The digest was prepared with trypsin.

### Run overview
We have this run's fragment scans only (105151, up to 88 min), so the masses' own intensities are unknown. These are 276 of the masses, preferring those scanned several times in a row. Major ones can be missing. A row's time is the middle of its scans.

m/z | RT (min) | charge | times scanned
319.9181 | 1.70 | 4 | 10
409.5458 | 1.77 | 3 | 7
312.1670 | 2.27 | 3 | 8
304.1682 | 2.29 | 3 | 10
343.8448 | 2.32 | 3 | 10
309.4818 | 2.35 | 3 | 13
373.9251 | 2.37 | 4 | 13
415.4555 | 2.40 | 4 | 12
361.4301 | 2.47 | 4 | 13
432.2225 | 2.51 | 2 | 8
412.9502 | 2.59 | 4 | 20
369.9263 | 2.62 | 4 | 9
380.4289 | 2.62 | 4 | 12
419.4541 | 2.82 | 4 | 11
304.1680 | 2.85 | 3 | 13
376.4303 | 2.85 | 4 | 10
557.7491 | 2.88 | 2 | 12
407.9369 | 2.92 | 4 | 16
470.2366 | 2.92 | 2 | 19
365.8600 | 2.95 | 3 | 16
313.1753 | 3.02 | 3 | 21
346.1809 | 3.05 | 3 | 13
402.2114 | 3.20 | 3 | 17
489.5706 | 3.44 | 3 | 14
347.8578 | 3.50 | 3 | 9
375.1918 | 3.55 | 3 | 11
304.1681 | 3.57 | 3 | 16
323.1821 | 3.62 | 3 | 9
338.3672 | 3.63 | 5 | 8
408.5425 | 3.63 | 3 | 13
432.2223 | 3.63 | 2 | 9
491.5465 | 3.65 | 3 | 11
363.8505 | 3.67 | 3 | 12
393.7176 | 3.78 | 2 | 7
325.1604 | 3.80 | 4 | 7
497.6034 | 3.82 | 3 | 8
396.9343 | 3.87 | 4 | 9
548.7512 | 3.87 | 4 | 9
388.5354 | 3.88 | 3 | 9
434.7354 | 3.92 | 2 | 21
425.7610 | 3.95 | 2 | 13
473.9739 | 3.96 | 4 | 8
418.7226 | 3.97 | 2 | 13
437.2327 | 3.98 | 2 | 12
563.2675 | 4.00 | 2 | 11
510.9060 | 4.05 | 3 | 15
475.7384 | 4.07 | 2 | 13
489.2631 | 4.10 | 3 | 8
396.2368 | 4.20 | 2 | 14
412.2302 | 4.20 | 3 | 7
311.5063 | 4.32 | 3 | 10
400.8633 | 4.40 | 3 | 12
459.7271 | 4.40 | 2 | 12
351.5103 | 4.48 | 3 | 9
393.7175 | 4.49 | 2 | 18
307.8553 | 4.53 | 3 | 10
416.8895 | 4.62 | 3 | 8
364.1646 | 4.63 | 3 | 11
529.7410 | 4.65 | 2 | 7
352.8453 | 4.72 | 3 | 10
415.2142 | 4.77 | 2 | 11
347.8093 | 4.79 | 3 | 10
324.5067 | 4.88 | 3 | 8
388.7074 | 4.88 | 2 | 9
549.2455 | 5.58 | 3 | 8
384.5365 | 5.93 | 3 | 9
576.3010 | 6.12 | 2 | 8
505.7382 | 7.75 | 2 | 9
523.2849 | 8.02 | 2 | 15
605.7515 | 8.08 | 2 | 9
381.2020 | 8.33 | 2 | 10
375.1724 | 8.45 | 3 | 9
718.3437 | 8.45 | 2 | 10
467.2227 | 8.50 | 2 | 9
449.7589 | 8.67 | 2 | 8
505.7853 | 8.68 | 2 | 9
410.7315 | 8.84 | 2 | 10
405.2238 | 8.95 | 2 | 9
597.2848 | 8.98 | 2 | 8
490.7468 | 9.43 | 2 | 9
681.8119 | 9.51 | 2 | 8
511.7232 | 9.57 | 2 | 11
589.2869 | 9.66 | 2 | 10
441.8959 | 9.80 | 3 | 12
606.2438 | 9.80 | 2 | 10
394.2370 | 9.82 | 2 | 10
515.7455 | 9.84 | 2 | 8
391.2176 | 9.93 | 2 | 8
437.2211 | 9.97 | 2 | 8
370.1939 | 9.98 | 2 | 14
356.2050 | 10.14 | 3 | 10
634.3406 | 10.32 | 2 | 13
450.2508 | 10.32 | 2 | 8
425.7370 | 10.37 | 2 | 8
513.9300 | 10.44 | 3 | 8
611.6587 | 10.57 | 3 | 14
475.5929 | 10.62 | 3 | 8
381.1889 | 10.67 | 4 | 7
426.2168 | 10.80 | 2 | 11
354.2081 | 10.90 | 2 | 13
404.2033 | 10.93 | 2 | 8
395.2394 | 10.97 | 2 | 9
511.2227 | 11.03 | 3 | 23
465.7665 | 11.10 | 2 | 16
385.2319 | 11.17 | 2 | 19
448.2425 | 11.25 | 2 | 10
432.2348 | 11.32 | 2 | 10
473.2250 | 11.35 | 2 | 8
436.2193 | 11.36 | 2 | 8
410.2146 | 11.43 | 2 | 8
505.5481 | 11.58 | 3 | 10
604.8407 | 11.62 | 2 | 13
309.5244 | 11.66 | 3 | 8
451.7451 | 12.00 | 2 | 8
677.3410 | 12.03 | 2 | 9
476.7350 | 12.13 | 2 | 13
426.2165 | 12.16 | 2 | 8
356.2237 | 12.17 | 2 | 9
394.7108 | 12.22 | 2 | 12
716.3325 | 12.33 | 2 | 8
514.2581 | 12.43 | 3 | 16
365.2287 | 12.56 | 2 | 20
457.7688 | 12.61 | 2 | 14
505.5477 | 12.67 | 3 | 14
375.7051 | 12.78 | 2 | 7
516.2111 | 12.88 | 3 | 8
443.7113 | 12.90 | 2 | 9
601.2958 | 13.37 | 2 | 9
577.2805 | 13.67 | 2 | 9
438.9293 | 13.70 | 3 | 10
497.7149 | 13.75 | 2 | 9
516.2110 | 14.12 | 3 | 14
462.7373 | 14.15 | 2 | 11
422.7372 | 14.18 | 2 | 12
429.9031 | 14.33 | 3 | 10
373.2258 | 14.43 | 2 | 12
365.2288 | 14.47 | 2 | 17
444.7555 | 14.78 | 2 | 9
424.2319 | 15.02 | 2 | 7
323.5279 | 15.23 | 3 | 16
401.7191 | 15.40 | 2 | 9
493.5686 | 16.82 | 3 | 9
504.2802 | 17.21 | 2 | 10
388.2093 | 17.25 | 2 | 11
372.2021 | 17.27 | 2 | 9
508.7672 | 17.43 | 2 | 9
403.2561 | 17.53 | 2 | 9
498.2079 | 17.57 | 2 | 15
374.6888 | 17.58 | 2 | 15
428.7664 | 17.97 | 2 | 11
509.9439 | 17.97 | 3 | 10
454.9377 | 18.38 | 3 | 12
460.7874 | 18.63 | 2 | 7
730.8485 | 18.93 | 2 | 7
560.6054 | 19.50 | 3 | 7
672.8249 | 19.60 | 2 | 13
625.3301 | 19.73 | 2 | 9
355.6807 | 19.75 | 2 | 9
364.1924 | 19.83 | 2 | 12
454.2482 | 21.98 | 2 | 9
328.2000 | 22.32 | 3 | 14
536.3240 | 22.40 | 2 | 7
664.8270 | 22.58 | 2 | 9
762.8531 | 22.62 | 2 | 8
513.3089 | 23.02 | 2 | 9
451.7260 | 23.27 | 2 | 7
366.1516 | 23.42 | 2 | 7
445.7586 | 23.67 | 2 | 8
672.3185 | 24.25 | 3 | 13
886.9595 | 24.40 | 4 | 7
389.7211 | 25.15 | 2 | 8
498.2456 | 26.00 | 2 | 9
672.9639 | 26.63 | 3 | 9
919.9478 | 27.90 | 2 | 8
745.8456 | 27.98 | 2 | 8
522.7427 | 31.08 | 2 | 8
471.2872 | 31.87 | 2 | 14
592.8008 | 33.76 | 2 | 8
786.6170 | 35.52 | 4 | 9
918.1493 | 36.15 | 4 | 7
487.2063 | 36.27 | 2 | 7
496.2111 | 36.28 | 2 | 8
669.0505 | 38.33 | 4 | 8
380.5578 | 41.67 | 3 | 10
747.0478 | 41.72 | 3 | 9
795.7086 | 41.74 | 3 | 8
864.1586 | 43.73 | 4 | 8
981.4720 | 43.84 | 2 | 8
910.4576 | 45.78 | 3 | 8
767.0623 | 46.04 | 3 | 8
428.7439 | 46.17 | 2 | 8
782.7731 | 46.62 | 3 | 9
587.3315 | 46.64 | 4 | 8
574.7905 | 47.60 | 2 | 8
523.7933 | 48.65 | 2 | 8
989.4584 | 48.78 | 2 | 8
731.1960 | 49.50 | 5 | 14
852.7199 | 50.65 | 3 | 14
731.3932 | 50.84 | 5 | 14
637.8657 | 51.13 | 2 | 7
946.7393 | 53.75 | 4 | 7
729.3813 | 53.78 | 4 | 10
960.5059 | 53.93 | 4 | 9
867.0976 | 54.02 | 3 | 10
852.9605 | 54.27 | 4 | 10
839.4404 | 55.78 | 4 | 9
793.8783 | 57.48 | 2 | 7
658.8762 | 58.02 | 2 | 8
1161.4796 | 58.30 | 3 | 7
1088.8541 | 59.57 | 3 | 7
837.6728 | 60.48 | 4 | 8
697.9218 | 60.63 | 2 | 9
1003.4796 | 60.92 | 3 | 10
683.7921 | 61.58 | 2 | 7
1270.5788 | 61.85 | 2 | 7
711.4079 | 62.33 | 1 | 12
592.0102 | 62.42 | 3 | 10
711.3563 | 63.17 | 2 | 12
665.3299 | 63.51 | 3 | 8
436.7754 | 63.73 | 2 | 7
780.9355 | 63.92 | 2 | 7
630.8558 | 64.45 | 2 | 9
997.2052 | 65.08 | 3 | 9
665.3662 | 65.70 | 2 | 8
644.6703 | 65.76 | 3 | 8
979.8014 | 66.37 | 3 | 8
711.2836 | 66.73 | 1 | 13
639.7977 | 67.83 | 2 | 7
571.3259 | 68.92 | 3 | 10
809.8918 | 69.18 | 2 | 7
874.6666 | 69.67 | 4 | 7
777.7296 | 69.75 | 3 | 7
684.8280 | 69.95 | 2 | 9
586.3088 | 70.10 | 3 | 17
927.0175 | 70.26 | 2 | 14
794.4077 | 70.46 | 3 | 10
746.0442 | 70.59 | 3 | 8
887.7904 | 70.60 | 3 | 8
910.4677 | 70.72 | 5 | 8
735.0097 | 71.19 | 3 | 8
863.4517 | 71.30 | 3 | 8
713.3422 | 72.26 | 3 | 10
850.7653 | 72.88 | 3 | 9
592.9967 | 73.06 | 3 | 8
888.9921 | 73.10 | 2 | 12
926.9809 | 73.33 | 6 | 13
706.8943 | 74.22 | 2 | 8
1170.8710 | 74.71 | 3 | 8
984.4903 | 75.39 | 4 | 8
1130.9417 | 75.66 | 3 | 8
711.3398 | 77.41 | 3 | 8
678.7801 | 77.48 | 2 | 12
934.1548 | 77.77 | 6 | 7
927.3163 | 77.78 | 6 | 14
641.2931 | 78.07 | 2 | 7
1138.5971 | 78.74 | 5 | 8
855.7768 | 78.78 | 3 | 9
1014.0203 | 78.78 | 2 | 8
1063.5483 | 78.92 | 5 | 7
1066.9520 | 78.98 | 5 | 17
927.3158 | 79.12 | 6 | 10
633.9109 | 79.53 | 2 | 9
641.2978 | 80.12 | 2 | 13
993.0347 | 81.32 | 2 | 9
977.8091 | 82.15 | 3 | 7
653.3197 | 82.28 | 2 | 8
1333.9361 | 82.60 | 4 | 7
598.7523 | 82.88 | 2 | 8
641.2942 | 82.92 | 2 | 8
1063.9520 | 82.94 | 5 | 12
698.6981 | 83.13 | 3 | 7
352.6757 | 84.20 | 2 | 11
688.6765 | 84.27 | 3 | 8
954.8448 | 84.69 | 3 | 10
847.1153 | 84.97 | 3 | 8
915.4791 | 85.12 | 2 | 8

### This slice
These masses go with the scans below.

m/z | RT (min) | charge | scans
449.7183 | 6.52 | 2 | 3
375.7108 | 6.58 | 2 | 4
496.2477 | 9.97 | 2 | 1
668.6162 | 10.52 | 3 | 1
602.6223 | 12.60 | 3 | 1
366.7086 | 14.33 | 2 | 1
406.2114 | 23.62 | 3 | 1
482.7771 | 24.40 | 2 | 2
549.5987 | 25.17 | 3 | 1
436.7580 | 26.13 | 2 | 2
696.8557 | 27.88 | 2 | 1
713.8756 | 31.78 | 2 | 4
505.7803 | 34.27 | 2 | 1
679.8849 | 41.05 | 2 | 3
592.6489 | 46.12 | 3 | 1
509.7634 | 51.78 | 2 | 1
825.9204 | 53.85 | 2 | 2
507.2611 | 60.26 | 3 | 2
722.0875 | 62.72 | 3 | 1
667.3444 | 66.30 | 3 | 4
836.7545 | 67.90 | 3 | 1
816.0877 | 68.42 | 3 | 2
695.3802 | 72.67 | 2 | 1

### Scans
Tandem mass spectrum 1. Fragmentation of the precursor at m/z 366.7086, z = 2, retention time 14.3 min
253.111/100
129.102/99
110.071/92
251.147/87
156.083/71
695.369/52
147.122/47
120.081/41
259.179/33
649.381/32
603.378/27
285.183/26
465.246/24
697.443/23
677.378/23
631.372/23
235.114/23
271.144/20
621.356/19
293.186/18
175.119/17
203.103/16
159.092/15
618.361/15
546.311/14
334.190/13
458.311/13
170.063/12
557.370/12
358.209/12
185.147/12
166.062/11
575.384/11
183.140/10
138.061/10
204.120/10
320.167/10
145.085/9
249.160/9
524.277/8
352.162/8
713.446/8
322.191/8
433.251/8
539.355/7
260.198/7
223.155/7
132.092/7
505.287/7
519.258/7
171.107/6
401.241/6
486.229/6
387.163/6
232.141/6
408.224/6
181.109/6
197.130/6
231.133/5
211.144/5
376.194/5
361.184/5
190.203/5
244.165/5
Sequences that fit: {"VITGGER with an M+1 precursor": "35%", "other": "65%"}
Matched peaks:
y1 175.119
y3 361.184
y5 519.258

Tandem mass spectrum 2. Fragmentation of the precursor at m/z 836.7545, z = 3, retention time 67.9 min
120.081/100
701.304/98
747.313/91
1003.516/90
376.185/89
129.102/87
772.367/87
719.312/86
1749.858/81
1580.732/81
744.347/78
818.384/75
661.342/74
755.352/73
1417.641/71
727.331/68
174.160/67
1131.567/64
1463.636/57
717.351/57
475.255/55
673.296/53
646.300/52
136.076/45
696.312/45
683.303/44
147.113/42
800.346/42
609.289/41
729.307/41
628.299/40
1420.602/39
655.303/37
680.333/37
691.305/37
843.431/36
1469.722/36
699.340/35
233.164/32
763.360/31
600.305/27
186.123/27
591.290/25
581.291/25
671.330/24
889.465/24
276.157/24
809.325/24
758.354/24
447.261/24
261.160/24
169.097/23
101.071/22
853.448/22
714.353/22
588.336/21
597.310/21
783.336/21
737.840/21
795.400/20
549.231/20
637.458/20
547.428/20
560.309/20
Sequences that fit: {"LFDVIGNPAFGM(ox)VQNDLTGNIEK": "99%"}
Matched peaks:
y1 147.113
y2 276.157
y5 560.309
y6 661.342
y8 889.465
y9 1003.516
y16 1749.858
b2 261.160
b3 376.185
b4 475.255
b5 588.336
b11 1131.567
y1-H2O 129.102
y12-H2O(2+) 680.333
y13-NH3 1417.641
y15-NH3(2+) 818.384
a2 233.164
a4 447.261
immonium Q 101.071
immonium F 120.081

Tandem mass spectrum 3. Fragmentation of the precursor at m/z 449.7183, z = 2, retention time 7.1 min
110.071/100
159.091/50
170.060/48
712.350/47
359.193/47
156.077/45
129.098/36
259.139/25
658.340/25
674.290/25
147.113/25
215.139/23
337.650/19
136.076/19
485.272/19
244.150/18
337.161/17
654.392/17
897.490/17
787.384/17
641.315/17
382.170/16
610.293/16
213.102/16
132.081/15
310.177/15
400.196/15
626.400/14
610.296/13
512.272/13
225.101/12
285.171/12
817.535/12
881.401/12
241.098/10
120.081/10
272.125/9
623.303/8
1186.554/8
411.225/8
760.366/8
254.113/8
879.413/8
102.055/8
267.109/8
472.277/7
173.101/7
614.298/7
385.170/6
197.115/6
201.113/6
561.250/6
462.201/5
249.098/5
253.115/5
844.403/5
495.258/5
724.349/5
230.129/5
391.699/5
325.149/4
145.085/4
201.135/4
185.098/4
Sequences that fit: {"WAETTYK": "99%"}
Matched peaks:
y1 147.113
y2 310.177
y3 411.225
y4 512.272
y5 641.315
y6 712.350
y5-H2O 623.303
a2 230.129
immonium E 102.055
immonium Y 136.076
immonium W 159.091

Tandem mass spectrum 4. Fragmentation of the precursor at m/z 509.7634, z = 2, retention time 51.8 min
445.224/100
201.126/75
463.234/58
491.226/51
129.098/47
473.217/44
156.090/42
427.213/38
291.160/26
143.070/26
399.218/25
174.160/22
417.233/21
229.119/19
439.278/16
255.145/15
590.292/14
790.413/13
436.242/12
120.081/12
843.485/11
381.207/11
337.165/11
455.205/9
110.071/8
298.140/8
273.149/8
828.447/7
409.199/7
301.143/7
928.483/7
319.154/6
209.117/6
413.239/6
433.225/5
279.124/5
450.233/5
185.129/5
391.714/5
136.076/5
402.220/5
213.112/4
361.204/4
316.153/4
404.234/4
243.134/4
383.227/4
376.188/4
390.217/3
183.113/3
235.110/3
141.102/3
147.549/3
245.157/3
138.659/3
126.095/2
Sequences that fit: {"DLSLSTFVH": "60%", "other": "40%"}
Matched peaks:
y2 255.145
y3 402.220
y5 590.292
y7 790.413
b2 229.119
b3 316.153
b3-H2O 298.140
a2 201.126
immonium H 110.071
immonium F 120.081

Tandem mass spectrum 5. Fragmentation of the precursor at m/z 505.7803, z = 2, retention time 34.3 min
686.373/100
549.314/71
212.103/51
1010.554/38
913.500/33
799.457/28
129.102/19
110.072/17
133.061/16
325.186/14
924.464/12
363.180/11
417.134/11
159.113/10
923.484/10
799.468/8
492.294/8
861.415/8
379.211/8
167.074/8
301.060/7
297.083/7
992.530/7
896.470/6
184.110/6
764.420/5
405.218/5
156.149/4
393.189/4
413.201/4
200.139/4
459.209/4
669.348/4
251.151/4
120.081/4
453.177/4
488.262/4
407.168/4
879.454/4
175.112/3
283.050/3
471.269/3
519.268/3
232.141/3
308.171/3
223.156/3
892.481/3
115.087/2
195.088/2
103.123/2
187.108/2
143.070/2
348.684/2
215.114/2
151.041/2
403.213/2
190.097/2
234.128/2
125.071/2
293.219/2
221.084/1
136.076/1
Sequences that fit: {"PNLHGIFGR": "95%", "PNLHGLFGR": "5%"}
Matched peaks (first sequence):
y2 232.141
y3 379.211
y4 492.294
y5 549.314
y6 686.373
y7 799.457
y8 913.500
b2 212.103
b3 325.186
b5 519.268
y2-NH3 215.114
y6-NH3 669.348
y8-NH3 896.470
a2 184.110
prec 1010.554
HG internal 195.088
LH-CO internal 223.156
LH internal 251.151
LHG internal 308.171
immonium H 110.072
immonium F 120.081

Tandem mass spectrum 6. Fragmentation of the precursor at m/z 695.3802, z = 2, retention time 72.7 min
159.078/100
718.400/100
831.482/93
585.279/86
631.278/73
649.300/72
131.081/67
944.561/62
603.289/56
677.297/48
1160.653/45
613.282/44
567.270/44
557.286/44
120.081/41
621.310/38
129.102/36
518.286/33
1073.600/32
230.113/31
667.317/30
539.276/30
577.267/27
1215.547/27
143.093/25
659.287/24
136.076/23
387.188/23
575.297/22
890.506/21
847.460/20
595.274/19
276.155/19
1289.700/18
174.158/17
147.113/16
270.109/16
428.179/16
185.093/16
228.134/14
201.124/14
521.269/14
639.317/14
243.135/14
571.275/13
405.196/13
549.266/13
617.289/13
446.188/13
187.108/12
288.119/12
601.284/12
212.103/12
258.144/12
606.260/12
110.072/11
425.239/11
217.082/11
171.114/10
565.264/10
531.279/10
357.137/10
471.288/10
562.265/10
Sequences that fit: {"SAASEILSILEEK": "99%"}
Matched peaks:
y1 147.113
y2 276.155
y3 405.196
y4 518.286
y6 718.400
y7 831.482
y8 944.561
y9 1073.600
y10 1160.653
b2 159.078
b3 230.113
b5 446.188
y1-H2O 129.102
y2-H2O 258.144
y3-H2O 387.188
b3-H2O 212.103
b5-H2O 428.179
a2 131.081
ASE-H2O internal 270.109
ASE internal 288.119

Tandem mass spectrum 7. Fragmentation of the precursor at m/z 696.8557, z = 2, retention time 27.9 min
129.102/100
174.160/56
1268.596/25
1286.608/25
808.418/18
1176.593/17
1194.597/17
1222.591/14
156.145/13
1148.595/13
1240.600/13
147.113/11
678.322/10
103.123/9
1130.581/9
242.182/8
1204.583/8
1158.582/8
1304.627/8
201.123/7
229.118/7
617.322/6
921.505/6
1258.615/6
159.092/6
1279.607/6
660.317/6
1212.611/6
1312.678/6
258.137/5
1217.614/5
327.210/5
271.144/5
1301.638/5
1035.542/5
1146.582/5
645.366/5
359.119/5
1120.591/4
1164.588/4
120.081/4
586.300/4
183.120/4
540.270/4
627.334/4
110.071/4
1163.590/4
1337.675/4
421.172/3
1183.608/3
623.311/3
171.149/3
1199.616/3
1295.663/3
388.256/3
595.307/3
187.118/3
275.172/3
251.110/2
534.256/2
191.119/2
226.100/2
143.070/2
Sequences that fit: {"IDENLYEQIQK": "90%"}
Matched peaks:
y1 147.113
y2 275.172
y3 388.256
y5 645.366
y6 808.418
y7 921.505
y8 1035.542
y9 1164.588
y10 1279.607
b2 229.118
y1-H2O 129.102
y9-H2O 1146.582
a2 201.123

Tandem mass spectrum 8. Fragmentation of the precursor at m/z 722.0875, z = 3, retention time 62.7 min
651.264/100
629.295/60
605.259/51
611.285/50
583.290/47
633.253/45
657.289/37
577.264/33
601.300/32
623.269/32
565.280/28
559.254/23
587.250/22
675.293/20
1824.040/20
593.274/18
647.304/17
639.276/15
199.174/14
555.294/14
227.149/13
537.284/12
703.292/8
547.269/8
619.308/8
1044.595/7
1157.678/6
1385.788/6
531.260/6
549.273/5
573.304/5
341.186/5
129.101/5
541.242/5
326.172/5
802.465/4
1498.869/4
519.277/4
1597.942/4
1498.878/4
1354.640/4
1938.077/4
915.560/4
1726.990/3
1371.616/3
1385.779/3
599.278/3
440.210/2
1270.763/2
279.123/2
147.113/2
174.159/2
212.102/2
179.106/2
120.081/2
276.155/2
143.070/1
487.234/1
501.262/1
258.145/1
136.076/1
Sequences that fit: {"ILNPEVIDLIELKPTSIEK": "90%"}
Matched peaks:
y1 147.113
y2 276.155
y7 802.465
y8 915.560
y9 1044.595
y10 1157.678
y11 1270.763
y12 1385.788
y13 1498.869
y14 1597.942
y15 1726.990
y16 1824.040
y17 1938.077
y1-H2O 129.101
y2-H2O 258.145

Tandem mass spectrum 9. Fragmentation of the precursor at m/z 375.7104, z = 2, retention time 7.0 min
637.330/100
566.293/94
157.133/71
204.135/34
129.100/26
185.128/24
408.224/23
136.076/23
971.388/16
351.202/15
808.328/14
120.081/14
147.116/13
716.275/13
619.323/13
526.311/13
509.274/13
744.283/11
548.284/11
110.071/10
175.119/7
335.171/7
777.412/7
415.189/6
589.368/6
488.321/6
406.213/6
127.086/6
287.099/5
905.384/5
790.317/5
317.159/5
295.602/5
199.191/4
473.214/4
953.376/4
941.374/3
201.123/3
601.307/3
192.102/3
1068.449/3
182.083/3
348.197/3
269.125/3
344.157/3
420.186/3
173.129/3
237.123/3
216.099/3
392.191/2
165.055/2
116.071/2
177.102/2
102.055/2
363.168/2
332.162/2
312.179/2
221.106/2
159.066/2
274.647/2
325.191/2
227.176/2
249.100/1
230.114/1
Sequences that fit: {"LAGTGFGK": "98%"}
Matched peaks:
y2 204.135
y3 351.202
y4 408.224
y5 509.274
y6 566.293
y7 637.330
b2 185.128
y6-H2O 548.284
y6-H2O(2+) 274.647
y7-H2O 619.323
b4-H2O 325.191
a2 157.133
GTG internal 216.099
AGT internal 230.114
GTGF internal 363.168
immonium F 120.081

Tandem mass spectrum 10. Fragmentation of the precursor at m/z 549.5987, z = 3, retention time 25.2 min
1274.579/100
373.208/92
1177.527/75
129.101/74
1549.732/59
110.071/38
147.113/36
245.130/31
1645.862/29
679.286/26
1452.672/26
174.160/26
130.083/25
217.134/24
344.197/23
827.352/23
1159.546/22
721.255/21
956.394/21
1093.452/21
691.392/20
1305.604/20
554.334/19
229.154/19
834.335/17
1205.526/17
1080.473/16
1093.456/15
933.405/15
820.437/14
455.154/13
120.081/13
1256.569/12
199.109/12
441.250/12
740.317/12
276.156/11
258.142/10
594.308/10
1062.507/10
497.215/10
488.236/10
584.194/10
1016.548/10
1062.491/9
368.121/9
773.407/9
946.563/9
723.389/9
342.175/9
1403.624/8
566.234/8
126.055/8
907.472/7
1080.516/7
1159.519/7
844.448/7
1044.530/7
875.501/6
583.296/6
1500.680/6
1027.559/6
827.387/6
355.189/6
Sequences that fit: {"PPFVLHESHDDPEK": "99%"}
Matched peaks:
y1 147.113
y2 276.156
y3 373.208
y4 488.236
y6 740.317
y7 827.352
y8 956.394
y9 1093.456
y11 1305.604
y12 1452.672
y13 1549.732
b4 441.250
b5 554.334
b6 691.392
b7 820.437
b8 907.472
b9 1044.530
b10 1159.546
b11 1274.579
b13 1500.680
y1-H2O 129.101
y2-H2O 258.142
b11-H2O 1256.569
PF-CO internal 217.134
PF internal 245.130
PFV internal 344.197
HDD internal 368.121
SHDD internal 455.154
immonium H 110.071
immonium F 120.081

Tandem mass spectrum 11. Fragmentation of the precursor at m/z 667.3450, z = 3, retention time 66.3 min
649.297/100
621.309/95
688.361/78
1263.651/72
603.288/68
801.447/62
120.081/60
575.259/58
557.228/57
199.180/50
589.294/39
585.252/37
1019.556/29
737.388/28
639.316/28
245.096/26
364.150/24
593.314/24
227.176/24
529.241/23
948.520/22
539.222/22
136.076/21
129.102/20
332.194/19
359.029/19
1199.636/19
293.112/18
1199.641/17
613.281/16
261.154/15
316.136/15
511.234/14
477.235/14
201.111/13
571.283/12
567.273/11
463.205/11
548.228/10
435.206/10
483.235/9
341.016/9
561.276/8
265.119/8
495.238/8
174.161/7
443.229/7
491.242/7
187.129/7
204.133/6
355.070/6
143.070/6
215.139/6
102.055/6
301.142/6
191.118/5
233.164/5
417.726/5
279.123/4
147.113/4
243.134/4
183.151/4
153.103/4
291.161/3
Sequences that fit: {"LLYEAFPM(ox)AFLVEQAGGK": "99%"}
Matched peaks:
y1 147.113
y2 204.133
y3 261.154
y4 332.194
y6 589.294
y7 688.361
y8 801.447
y9 948.520
y10 1019.556
y12 1263.651
b2 227.176
b6 737.388
y1-H2O 129.102
y5-NH3 443.229
y6-H2O 571.283
y12-CH4SO 1199.641
a2 199.180
PM(ox)A internal 316.136
YEA internal 364.150
AFPM(ox) internal 463.205
LYEA internal 477.235
immonium E 102.055
immonium F 120.081
immonium Y 136.076

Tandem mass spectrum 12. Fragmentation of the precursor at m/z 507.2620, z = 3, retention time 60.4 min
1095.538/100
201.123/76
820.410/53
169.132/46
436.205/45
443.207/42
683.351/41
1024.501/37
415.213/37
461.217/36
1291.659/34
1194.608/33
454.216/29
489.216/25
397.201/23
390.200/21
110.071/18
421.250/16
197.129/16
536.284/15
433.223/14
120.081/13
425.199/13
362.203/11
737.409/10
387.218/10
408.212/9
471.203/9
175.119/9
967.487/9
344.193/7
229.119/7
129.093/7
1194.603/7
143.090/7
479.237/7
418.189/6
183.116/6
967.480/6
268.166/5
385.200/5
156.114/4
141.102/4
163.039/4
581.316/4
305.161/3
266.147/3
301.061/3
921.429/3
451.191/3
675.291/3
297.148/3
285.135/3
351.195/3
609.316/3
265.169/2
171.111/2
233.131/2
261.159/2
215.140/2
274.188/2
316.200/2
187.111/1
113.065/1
Sequences that fit: {"DLPVAGFHFDFVR": "99%"}
Matched peaks:
y1 175.119
y2 274.188
y4 536.284
y5 683.351
y6 820.410
y7 967.480
y8 1024.501
y9 1095.538
y10 1194.608
y11 1291.659
b2 229.119
a2 201.123
PV-CO internal 169.132
PV internal 197.129
PVA internal 268.166
FH internal 285.135
PVAGFH internal 609.316
immonium H 110.071
immonium F 120.081

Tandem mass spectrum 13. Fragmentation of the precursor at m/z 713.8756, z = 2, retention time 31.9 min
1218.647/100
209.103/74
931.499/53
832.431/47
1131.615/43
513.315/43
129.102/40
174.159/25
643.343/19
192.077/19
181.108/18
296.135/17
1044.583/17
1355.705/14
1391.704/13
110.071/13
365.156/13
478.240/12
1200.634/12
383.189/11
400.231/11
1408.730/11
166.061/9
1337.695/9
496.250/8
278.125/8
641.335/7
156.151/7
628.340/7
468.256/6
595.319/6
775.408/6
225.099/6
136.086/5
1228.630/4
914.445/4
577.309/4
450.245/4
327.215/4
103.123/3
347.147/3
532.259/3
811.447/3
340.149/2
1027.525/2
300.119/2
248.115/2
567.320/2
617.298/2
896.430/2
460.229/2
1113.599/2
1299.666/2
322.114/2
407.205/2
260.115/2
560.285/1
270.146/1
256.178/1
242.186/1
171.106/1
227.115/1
Sequences that fit: {"AHSSIVGFDLPQR": "99%"}
Matched peaks:
y3 400.231
y4 513.315
y5 628.340
y6 775.408
y7 832.431
y8 931.499
y9 1044.583
y10 1131.615
y11 1218.647
y12 1355.705
b2 209.103
b3 296.135
b5 496.250
b6 595.319
b9 914.445
b10 1027.525
y10-H2O 1113.599
y11-H2O 1200.634
y12-H2O 1337.695
b3-H2O 278.125
b4-H2O 365.156
b5-H2O 478.240
b6-H2O 577.309
b9-H2O 896.430
a2 181.108
a5 468.256
HS internal 225.099
immonium H 110.071

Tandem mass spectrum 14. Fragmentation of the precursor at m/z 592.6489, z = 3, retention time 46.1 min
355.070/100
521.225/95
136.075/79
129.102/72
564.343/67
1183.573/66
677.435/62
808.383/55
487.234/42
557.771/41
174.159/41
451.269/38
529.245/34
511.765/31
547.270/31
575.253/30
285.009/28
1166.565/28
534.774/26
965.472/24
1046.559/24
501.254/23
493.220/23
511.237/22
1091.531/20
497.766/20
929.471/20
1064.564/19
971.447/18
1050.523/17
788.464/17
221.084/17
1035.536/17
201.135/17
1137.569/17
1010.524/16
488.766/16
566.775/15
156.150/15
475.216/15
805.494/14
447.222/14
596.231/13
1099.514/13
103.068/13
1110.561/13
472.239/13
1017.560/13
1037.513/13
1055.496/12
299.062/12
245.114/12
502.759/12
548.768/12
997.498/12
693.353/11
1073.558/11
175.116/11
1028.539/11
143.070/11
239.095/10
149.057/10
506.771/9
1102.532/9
Sequences that fit: {"IVHDLDDYQLIYIR": "99%"}
Matched peaks:
y1 175.116
y3 451.269
y4 564.343
y5 677.435
y6 805.494
b6 693.353
b7 808.383
b8 971.447
b9 1099.514
y6-NH3 788.464
immonium Y 136.075

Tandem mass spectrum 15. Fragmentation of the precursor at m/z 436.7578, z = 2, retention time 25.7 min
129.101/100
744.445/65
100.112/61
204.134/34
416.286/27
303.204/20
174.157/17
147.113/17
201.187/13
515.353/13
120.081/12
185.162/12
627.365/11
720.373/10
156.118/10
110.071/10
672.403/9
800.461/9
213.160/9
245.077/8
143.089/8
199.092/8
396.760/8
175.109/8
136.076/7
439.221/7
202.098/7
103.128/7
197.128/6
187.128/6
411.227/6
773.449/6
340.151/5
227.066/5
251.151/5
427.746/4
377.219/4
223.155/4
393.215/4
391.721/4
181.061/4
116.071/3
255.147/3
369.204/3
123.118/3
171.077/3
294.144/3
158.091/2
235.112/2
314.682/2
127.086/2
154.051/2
Sequences that fit: {"EDLVLVGK": "99%"}
Matched peaks:
y1 147.113
y2 204.134
y3 303.204
y4 416.286
y5 515.353
b2 245.077
y1-H2O 129.101
b2-H2O 227.066
b3-H2O 340.151
b4-H2O 439.221
prec-H2O(2+) 427.746

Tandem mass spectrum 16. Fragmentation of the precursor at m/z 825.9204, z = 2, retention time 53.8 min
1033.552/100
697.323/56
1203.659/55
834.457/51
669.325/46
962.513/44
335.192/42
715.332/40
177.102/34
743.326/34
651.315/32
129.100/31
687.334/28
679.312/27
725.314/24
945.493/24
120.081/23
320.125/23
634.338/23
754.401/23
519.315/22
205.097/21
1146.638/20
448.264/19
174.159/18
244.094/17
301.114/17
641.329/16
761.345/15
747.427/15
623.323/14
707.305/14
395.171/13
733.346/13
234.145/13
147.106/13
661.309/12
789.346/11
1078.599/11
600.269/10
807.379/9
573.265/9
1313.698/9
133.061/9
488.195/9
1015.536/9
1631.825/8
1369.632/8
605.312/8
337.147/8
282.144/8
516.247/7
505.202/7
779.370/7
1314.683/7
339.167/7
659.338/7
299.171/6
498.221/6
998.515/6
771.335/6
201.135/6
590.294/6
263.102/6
Sequences that fit: {"GFDQGLAQSLDAITSK": "99%"}
Matched peaks:
y2 234.145
y3 335.192
y5 519.315
y6 634.338
y7 747.427
y8 834.457
y9 962.513
y10 1033.552
y11 1146.638
y12 1203.659
b2 205.097
b3 320.125
b5 505.202
y9-NH3 945.493
y10-H2O 1015.536
y13-H2O 1313.698
y13-NH3 1314.683
a2 177.102
DQ internal 244.094
FD internal 263.102
QGL internal 299.171
DQG internal 301.114
immonium F 120.081

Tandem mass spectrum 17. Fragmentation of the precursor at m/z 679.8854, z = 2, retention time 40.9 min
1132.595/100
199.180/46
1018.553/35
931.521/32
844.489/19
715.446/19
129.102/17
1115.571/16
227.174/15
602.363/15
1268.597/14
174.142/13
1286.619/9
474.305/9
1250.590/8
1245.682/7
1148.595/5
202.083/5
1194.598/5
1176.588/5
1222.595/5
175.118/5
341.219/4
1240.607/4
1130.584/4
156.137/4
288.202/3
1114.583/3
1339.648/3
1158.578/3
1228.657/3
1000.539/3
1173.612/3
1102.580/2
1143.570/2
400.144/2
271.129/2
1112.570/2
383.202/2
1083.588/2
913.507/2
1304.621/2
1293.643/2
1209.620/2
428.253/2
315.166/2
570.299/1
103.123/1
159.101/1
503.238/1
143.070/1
Sequences that fit: {"IINSSEIQSVLR": "99%"}
Matched peaks:
y1 175.118
y2 288.202
y4 474.305
y5 602.363
y6 715.446
y7 844.489
y8 931.521
y9 1018.553
y10 1132.595
y11 1245.682
b2 227.174
b3 341.219
b4 428.253
y8-H2O 913.507
y9-H2O 1000.539
y10-H2O 1114.583
y10-NH3 1115.571
y11-NH3 1228.657
a2 199.180
NS internal 202.083
INS internal 315.166

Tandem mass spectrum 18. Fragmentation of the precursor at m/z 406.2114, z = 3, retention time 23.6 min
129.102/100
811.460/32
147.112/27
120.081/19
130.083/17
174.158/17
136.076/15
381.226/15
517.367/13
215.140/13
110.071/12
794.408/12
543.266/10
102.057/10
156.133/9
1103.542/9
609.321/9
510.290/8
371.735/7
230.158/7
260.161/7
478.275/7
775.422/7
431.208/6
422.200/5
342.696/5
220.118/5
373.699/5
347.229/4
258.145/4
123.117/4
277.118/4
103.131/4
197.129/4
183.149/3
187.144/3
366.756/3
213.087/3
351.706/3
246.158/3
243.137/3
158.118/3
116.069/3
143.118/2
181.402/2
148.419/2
Sequences that fit: {"IELDHSVFEK": "99%"}
Matched peaks:
y1 147.112
y5 609.321
y6(2+) 373.699
y7(2+) 431.208
y9 1103.542
b2 243.137
b7 794.408
y1-H2O 129.102
y2-H2O 258.145
y7-H2O(2+) 422.200
y9-H2O(2+) 543.266
a2 215.140
immonium E 102.057
immonium H 110.071
immonium F 120.081

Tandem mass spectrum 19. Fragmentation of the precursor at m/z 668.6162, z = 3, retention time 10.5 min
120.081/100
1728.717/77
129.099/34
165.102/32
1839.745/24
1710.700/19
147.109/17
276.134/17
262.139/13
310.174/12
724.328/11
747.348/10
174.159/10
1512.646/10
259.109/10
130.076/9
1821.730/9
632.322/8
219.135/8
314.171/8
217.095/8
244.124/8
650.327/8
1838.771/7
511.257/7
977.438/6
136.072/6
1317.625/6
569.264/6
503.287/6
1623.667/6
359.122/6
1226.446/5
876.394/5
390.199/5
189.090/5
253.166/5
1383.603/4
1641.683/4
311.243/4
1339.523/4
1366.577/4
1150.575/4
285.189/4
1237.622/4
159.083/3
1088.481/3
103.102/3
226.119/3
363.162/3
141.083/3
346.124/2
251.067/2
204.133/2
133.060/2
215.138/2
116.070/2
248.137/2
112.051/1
Sequences that fit: {"FQSEEQQQTEDELQDK and a sodium ion in place of a proton (+21.982 Da), position not fixed by the fragments": "90%"}
Matched peaks:
y2 262.139
y3 390.199
y4 503.287
y5 632.322
y6 747.348
y7 876.394
y8 977.438
y12 1512.646
y13 1641.683
y14 1728.717
b2 276.134
b3 363.162
y9-NH3 1088.481
y13-H2O 1623.667
y14-H2O 1710.700
y15-H2O 1838.771
b2-NH3 259.109
b15-H2O 1839.745
a2 248.137
TED internal 346.124
immonium F 120.081

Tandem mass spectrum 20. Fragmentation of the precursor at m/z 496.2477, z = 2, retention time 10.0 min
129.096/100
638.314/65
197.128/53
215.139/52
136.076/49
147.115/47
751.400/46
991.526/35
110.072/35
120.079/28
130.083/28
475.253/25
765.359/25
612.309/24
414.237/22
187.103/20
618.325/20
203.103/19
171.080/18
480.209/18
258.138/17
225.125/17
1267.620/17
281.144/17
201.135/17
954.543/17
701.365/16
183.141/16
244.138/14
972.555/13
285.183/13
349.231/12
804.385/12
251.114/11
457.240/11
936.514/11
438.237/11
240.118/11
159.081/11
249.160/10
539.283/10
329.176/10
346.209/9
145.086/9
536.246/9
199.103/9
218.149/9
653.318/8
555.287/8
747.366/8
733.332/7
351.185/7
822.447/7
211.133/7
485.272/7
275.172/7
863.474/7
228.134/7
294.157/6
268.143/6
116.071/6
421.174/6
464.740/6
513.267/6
Sequences that fit: {"(pyro)-QLNNTYQK": "99%"}
Matched peaks:
y1 147.115
y2 275.172
y3 438.237
y4 539.283
y5 653.318
b2 225.125
b5-H2O 536.246
a2 197.128
immonium Y 136.076

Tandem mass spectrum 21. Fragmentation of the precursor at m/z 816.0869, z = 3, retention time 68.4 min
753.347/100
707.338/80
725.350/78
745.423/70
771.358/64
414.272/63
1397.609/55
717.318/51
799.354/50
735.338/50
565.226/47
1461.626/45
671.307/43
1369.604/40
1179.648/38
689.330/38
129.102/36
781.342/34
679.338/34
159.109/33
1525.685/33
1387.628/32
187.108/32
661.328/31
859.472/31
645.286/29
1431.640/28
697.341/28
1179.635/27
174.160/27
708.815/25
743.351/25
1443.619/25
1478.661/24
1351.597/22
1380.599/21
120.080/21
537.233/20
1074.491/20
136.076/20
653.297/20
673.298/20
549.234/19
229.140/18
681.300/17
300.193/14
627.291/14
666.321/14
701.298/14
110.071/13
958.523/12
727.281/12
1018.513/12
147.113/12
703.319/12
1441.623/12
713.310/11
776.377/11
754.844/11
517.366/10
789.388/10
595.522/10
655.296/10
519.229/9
Sequences that fit: {"SVLAEFEELNVEQVNPYAPGLK": "90%"}
Matched peaks:
y1 147.113
y4 414.272
y7 745.423
y8 859.472
b2 187.108
b3 300.193
b7 776.377
b9 1018.513
y1-H2O 129.102
immonium F 120.080
immonium Y 136.076

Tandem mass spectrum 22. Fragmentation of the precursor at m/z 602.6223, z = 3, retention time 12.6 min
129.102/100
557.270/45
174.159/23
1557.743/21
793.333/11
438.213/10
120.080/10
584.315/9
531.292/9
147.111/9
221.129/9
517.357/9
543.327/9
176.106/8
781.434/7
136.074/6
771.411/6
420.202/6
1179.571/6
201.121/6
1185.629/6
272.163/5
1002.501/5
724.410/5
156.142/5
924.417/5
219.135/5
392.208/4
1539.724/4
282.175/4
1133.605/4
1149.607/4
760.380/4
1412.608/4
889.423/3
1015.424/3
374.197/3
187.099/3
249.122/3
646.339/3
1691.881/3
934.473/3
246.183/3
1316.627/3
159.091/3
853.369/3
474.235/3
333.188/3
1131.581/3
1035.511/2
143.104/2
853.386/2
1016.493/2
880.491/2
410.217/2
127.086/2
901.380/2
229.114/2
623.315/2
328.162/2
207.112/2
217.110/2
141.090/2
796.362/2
Sequences that fit: {"FTPGSHGSTYGGNPLASR": "90%"}
Matched peaks:
y3 333.188
y5 543.327
y5(2+) 272.163
y8 771.411
y9 934.473
y10 1035.511
y12 1179.571
y13 1316.627
y16 1557.743
b2 249.122
y16-H2O 1539.724
b3-H2O 328.162
a2 221.129
immonium F 120.080
immonium Y 136.074

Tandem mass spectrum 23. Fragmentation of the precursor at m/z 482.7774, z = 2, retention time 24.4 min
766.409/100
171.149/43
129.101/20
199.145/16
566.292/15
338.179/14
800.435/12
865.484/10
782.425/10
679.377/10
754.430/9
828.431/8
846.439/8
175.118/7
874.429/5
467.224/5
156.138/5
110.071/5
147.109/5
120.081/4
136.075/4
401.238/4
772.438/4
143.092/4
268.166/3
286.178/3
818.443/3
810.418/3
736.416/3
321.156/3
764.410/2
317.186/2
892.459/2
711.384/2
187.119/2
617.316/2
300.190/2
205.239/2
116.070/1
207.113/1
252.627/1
Sequences that fit: {"VVSLVEYR": "99%"}
Matched peaks:
y1 175.118
y2 338.179
y3 467.224
y4 566.292
y5 679.377
y6 766.409
y7 865.484
b2 199.145
b3 286.178
y2-NH3 321.156
b3-H2O 268.166
a2 171.149
VSL internal 300.190
immonium Y 136.075

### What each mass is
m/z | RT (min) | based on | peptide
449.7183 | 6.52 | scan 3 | WAETTYK
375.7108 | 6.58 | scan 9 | LAGTGFGK
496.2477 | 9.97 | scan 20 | (pyro)-QLNNTYQK
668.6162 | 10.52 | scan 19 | FQSEEQQQTEDELQDK and a sodium ion in place of a proton (+21.982 Da), position not fixed by the fragments
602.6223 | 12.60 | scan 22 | FTPGSHGSTYGGNPLASR
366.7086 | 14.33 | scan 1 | VITGGER with an M+1 precursor (only a guess)
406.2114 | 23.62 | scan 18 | IELDHSVFEK
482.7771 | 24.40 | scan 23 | VVSLVEYR
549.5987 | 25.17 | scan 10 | PPFVLHESHDDPEK
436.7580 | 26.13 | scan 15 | EDLVLVGK
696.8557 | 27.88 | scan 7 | IDENLYEQIQK
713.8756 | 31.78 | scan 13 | AHSSIVGFDLPQR
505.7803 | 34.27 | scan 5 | PNLHGIFGR
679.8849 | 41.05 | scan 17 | IINSSEIQSVLR
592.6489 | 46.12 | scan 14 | IVHDLDDYQLIYIR
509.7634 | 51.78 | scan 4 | DLSLSTFVH (uncertain)
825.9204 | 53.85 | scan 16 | GFDQGLAQSLDAITSK
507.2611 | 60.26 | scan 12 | DLPVAGFHFDFVR
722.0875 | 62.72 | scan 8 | ILNPEVIDLIELKPTSIEK
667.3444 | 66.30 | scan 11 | LLYEAFPM(ox)AFLVEQAGGK
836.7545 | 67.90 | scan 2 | LFDVIGNPAFGM(ox)VQNDLTGNIEK
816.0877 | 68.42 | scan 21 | SVLAEFEELNVEQVNPYAPGLK
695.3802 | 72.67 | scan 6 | SAASEILSILEEK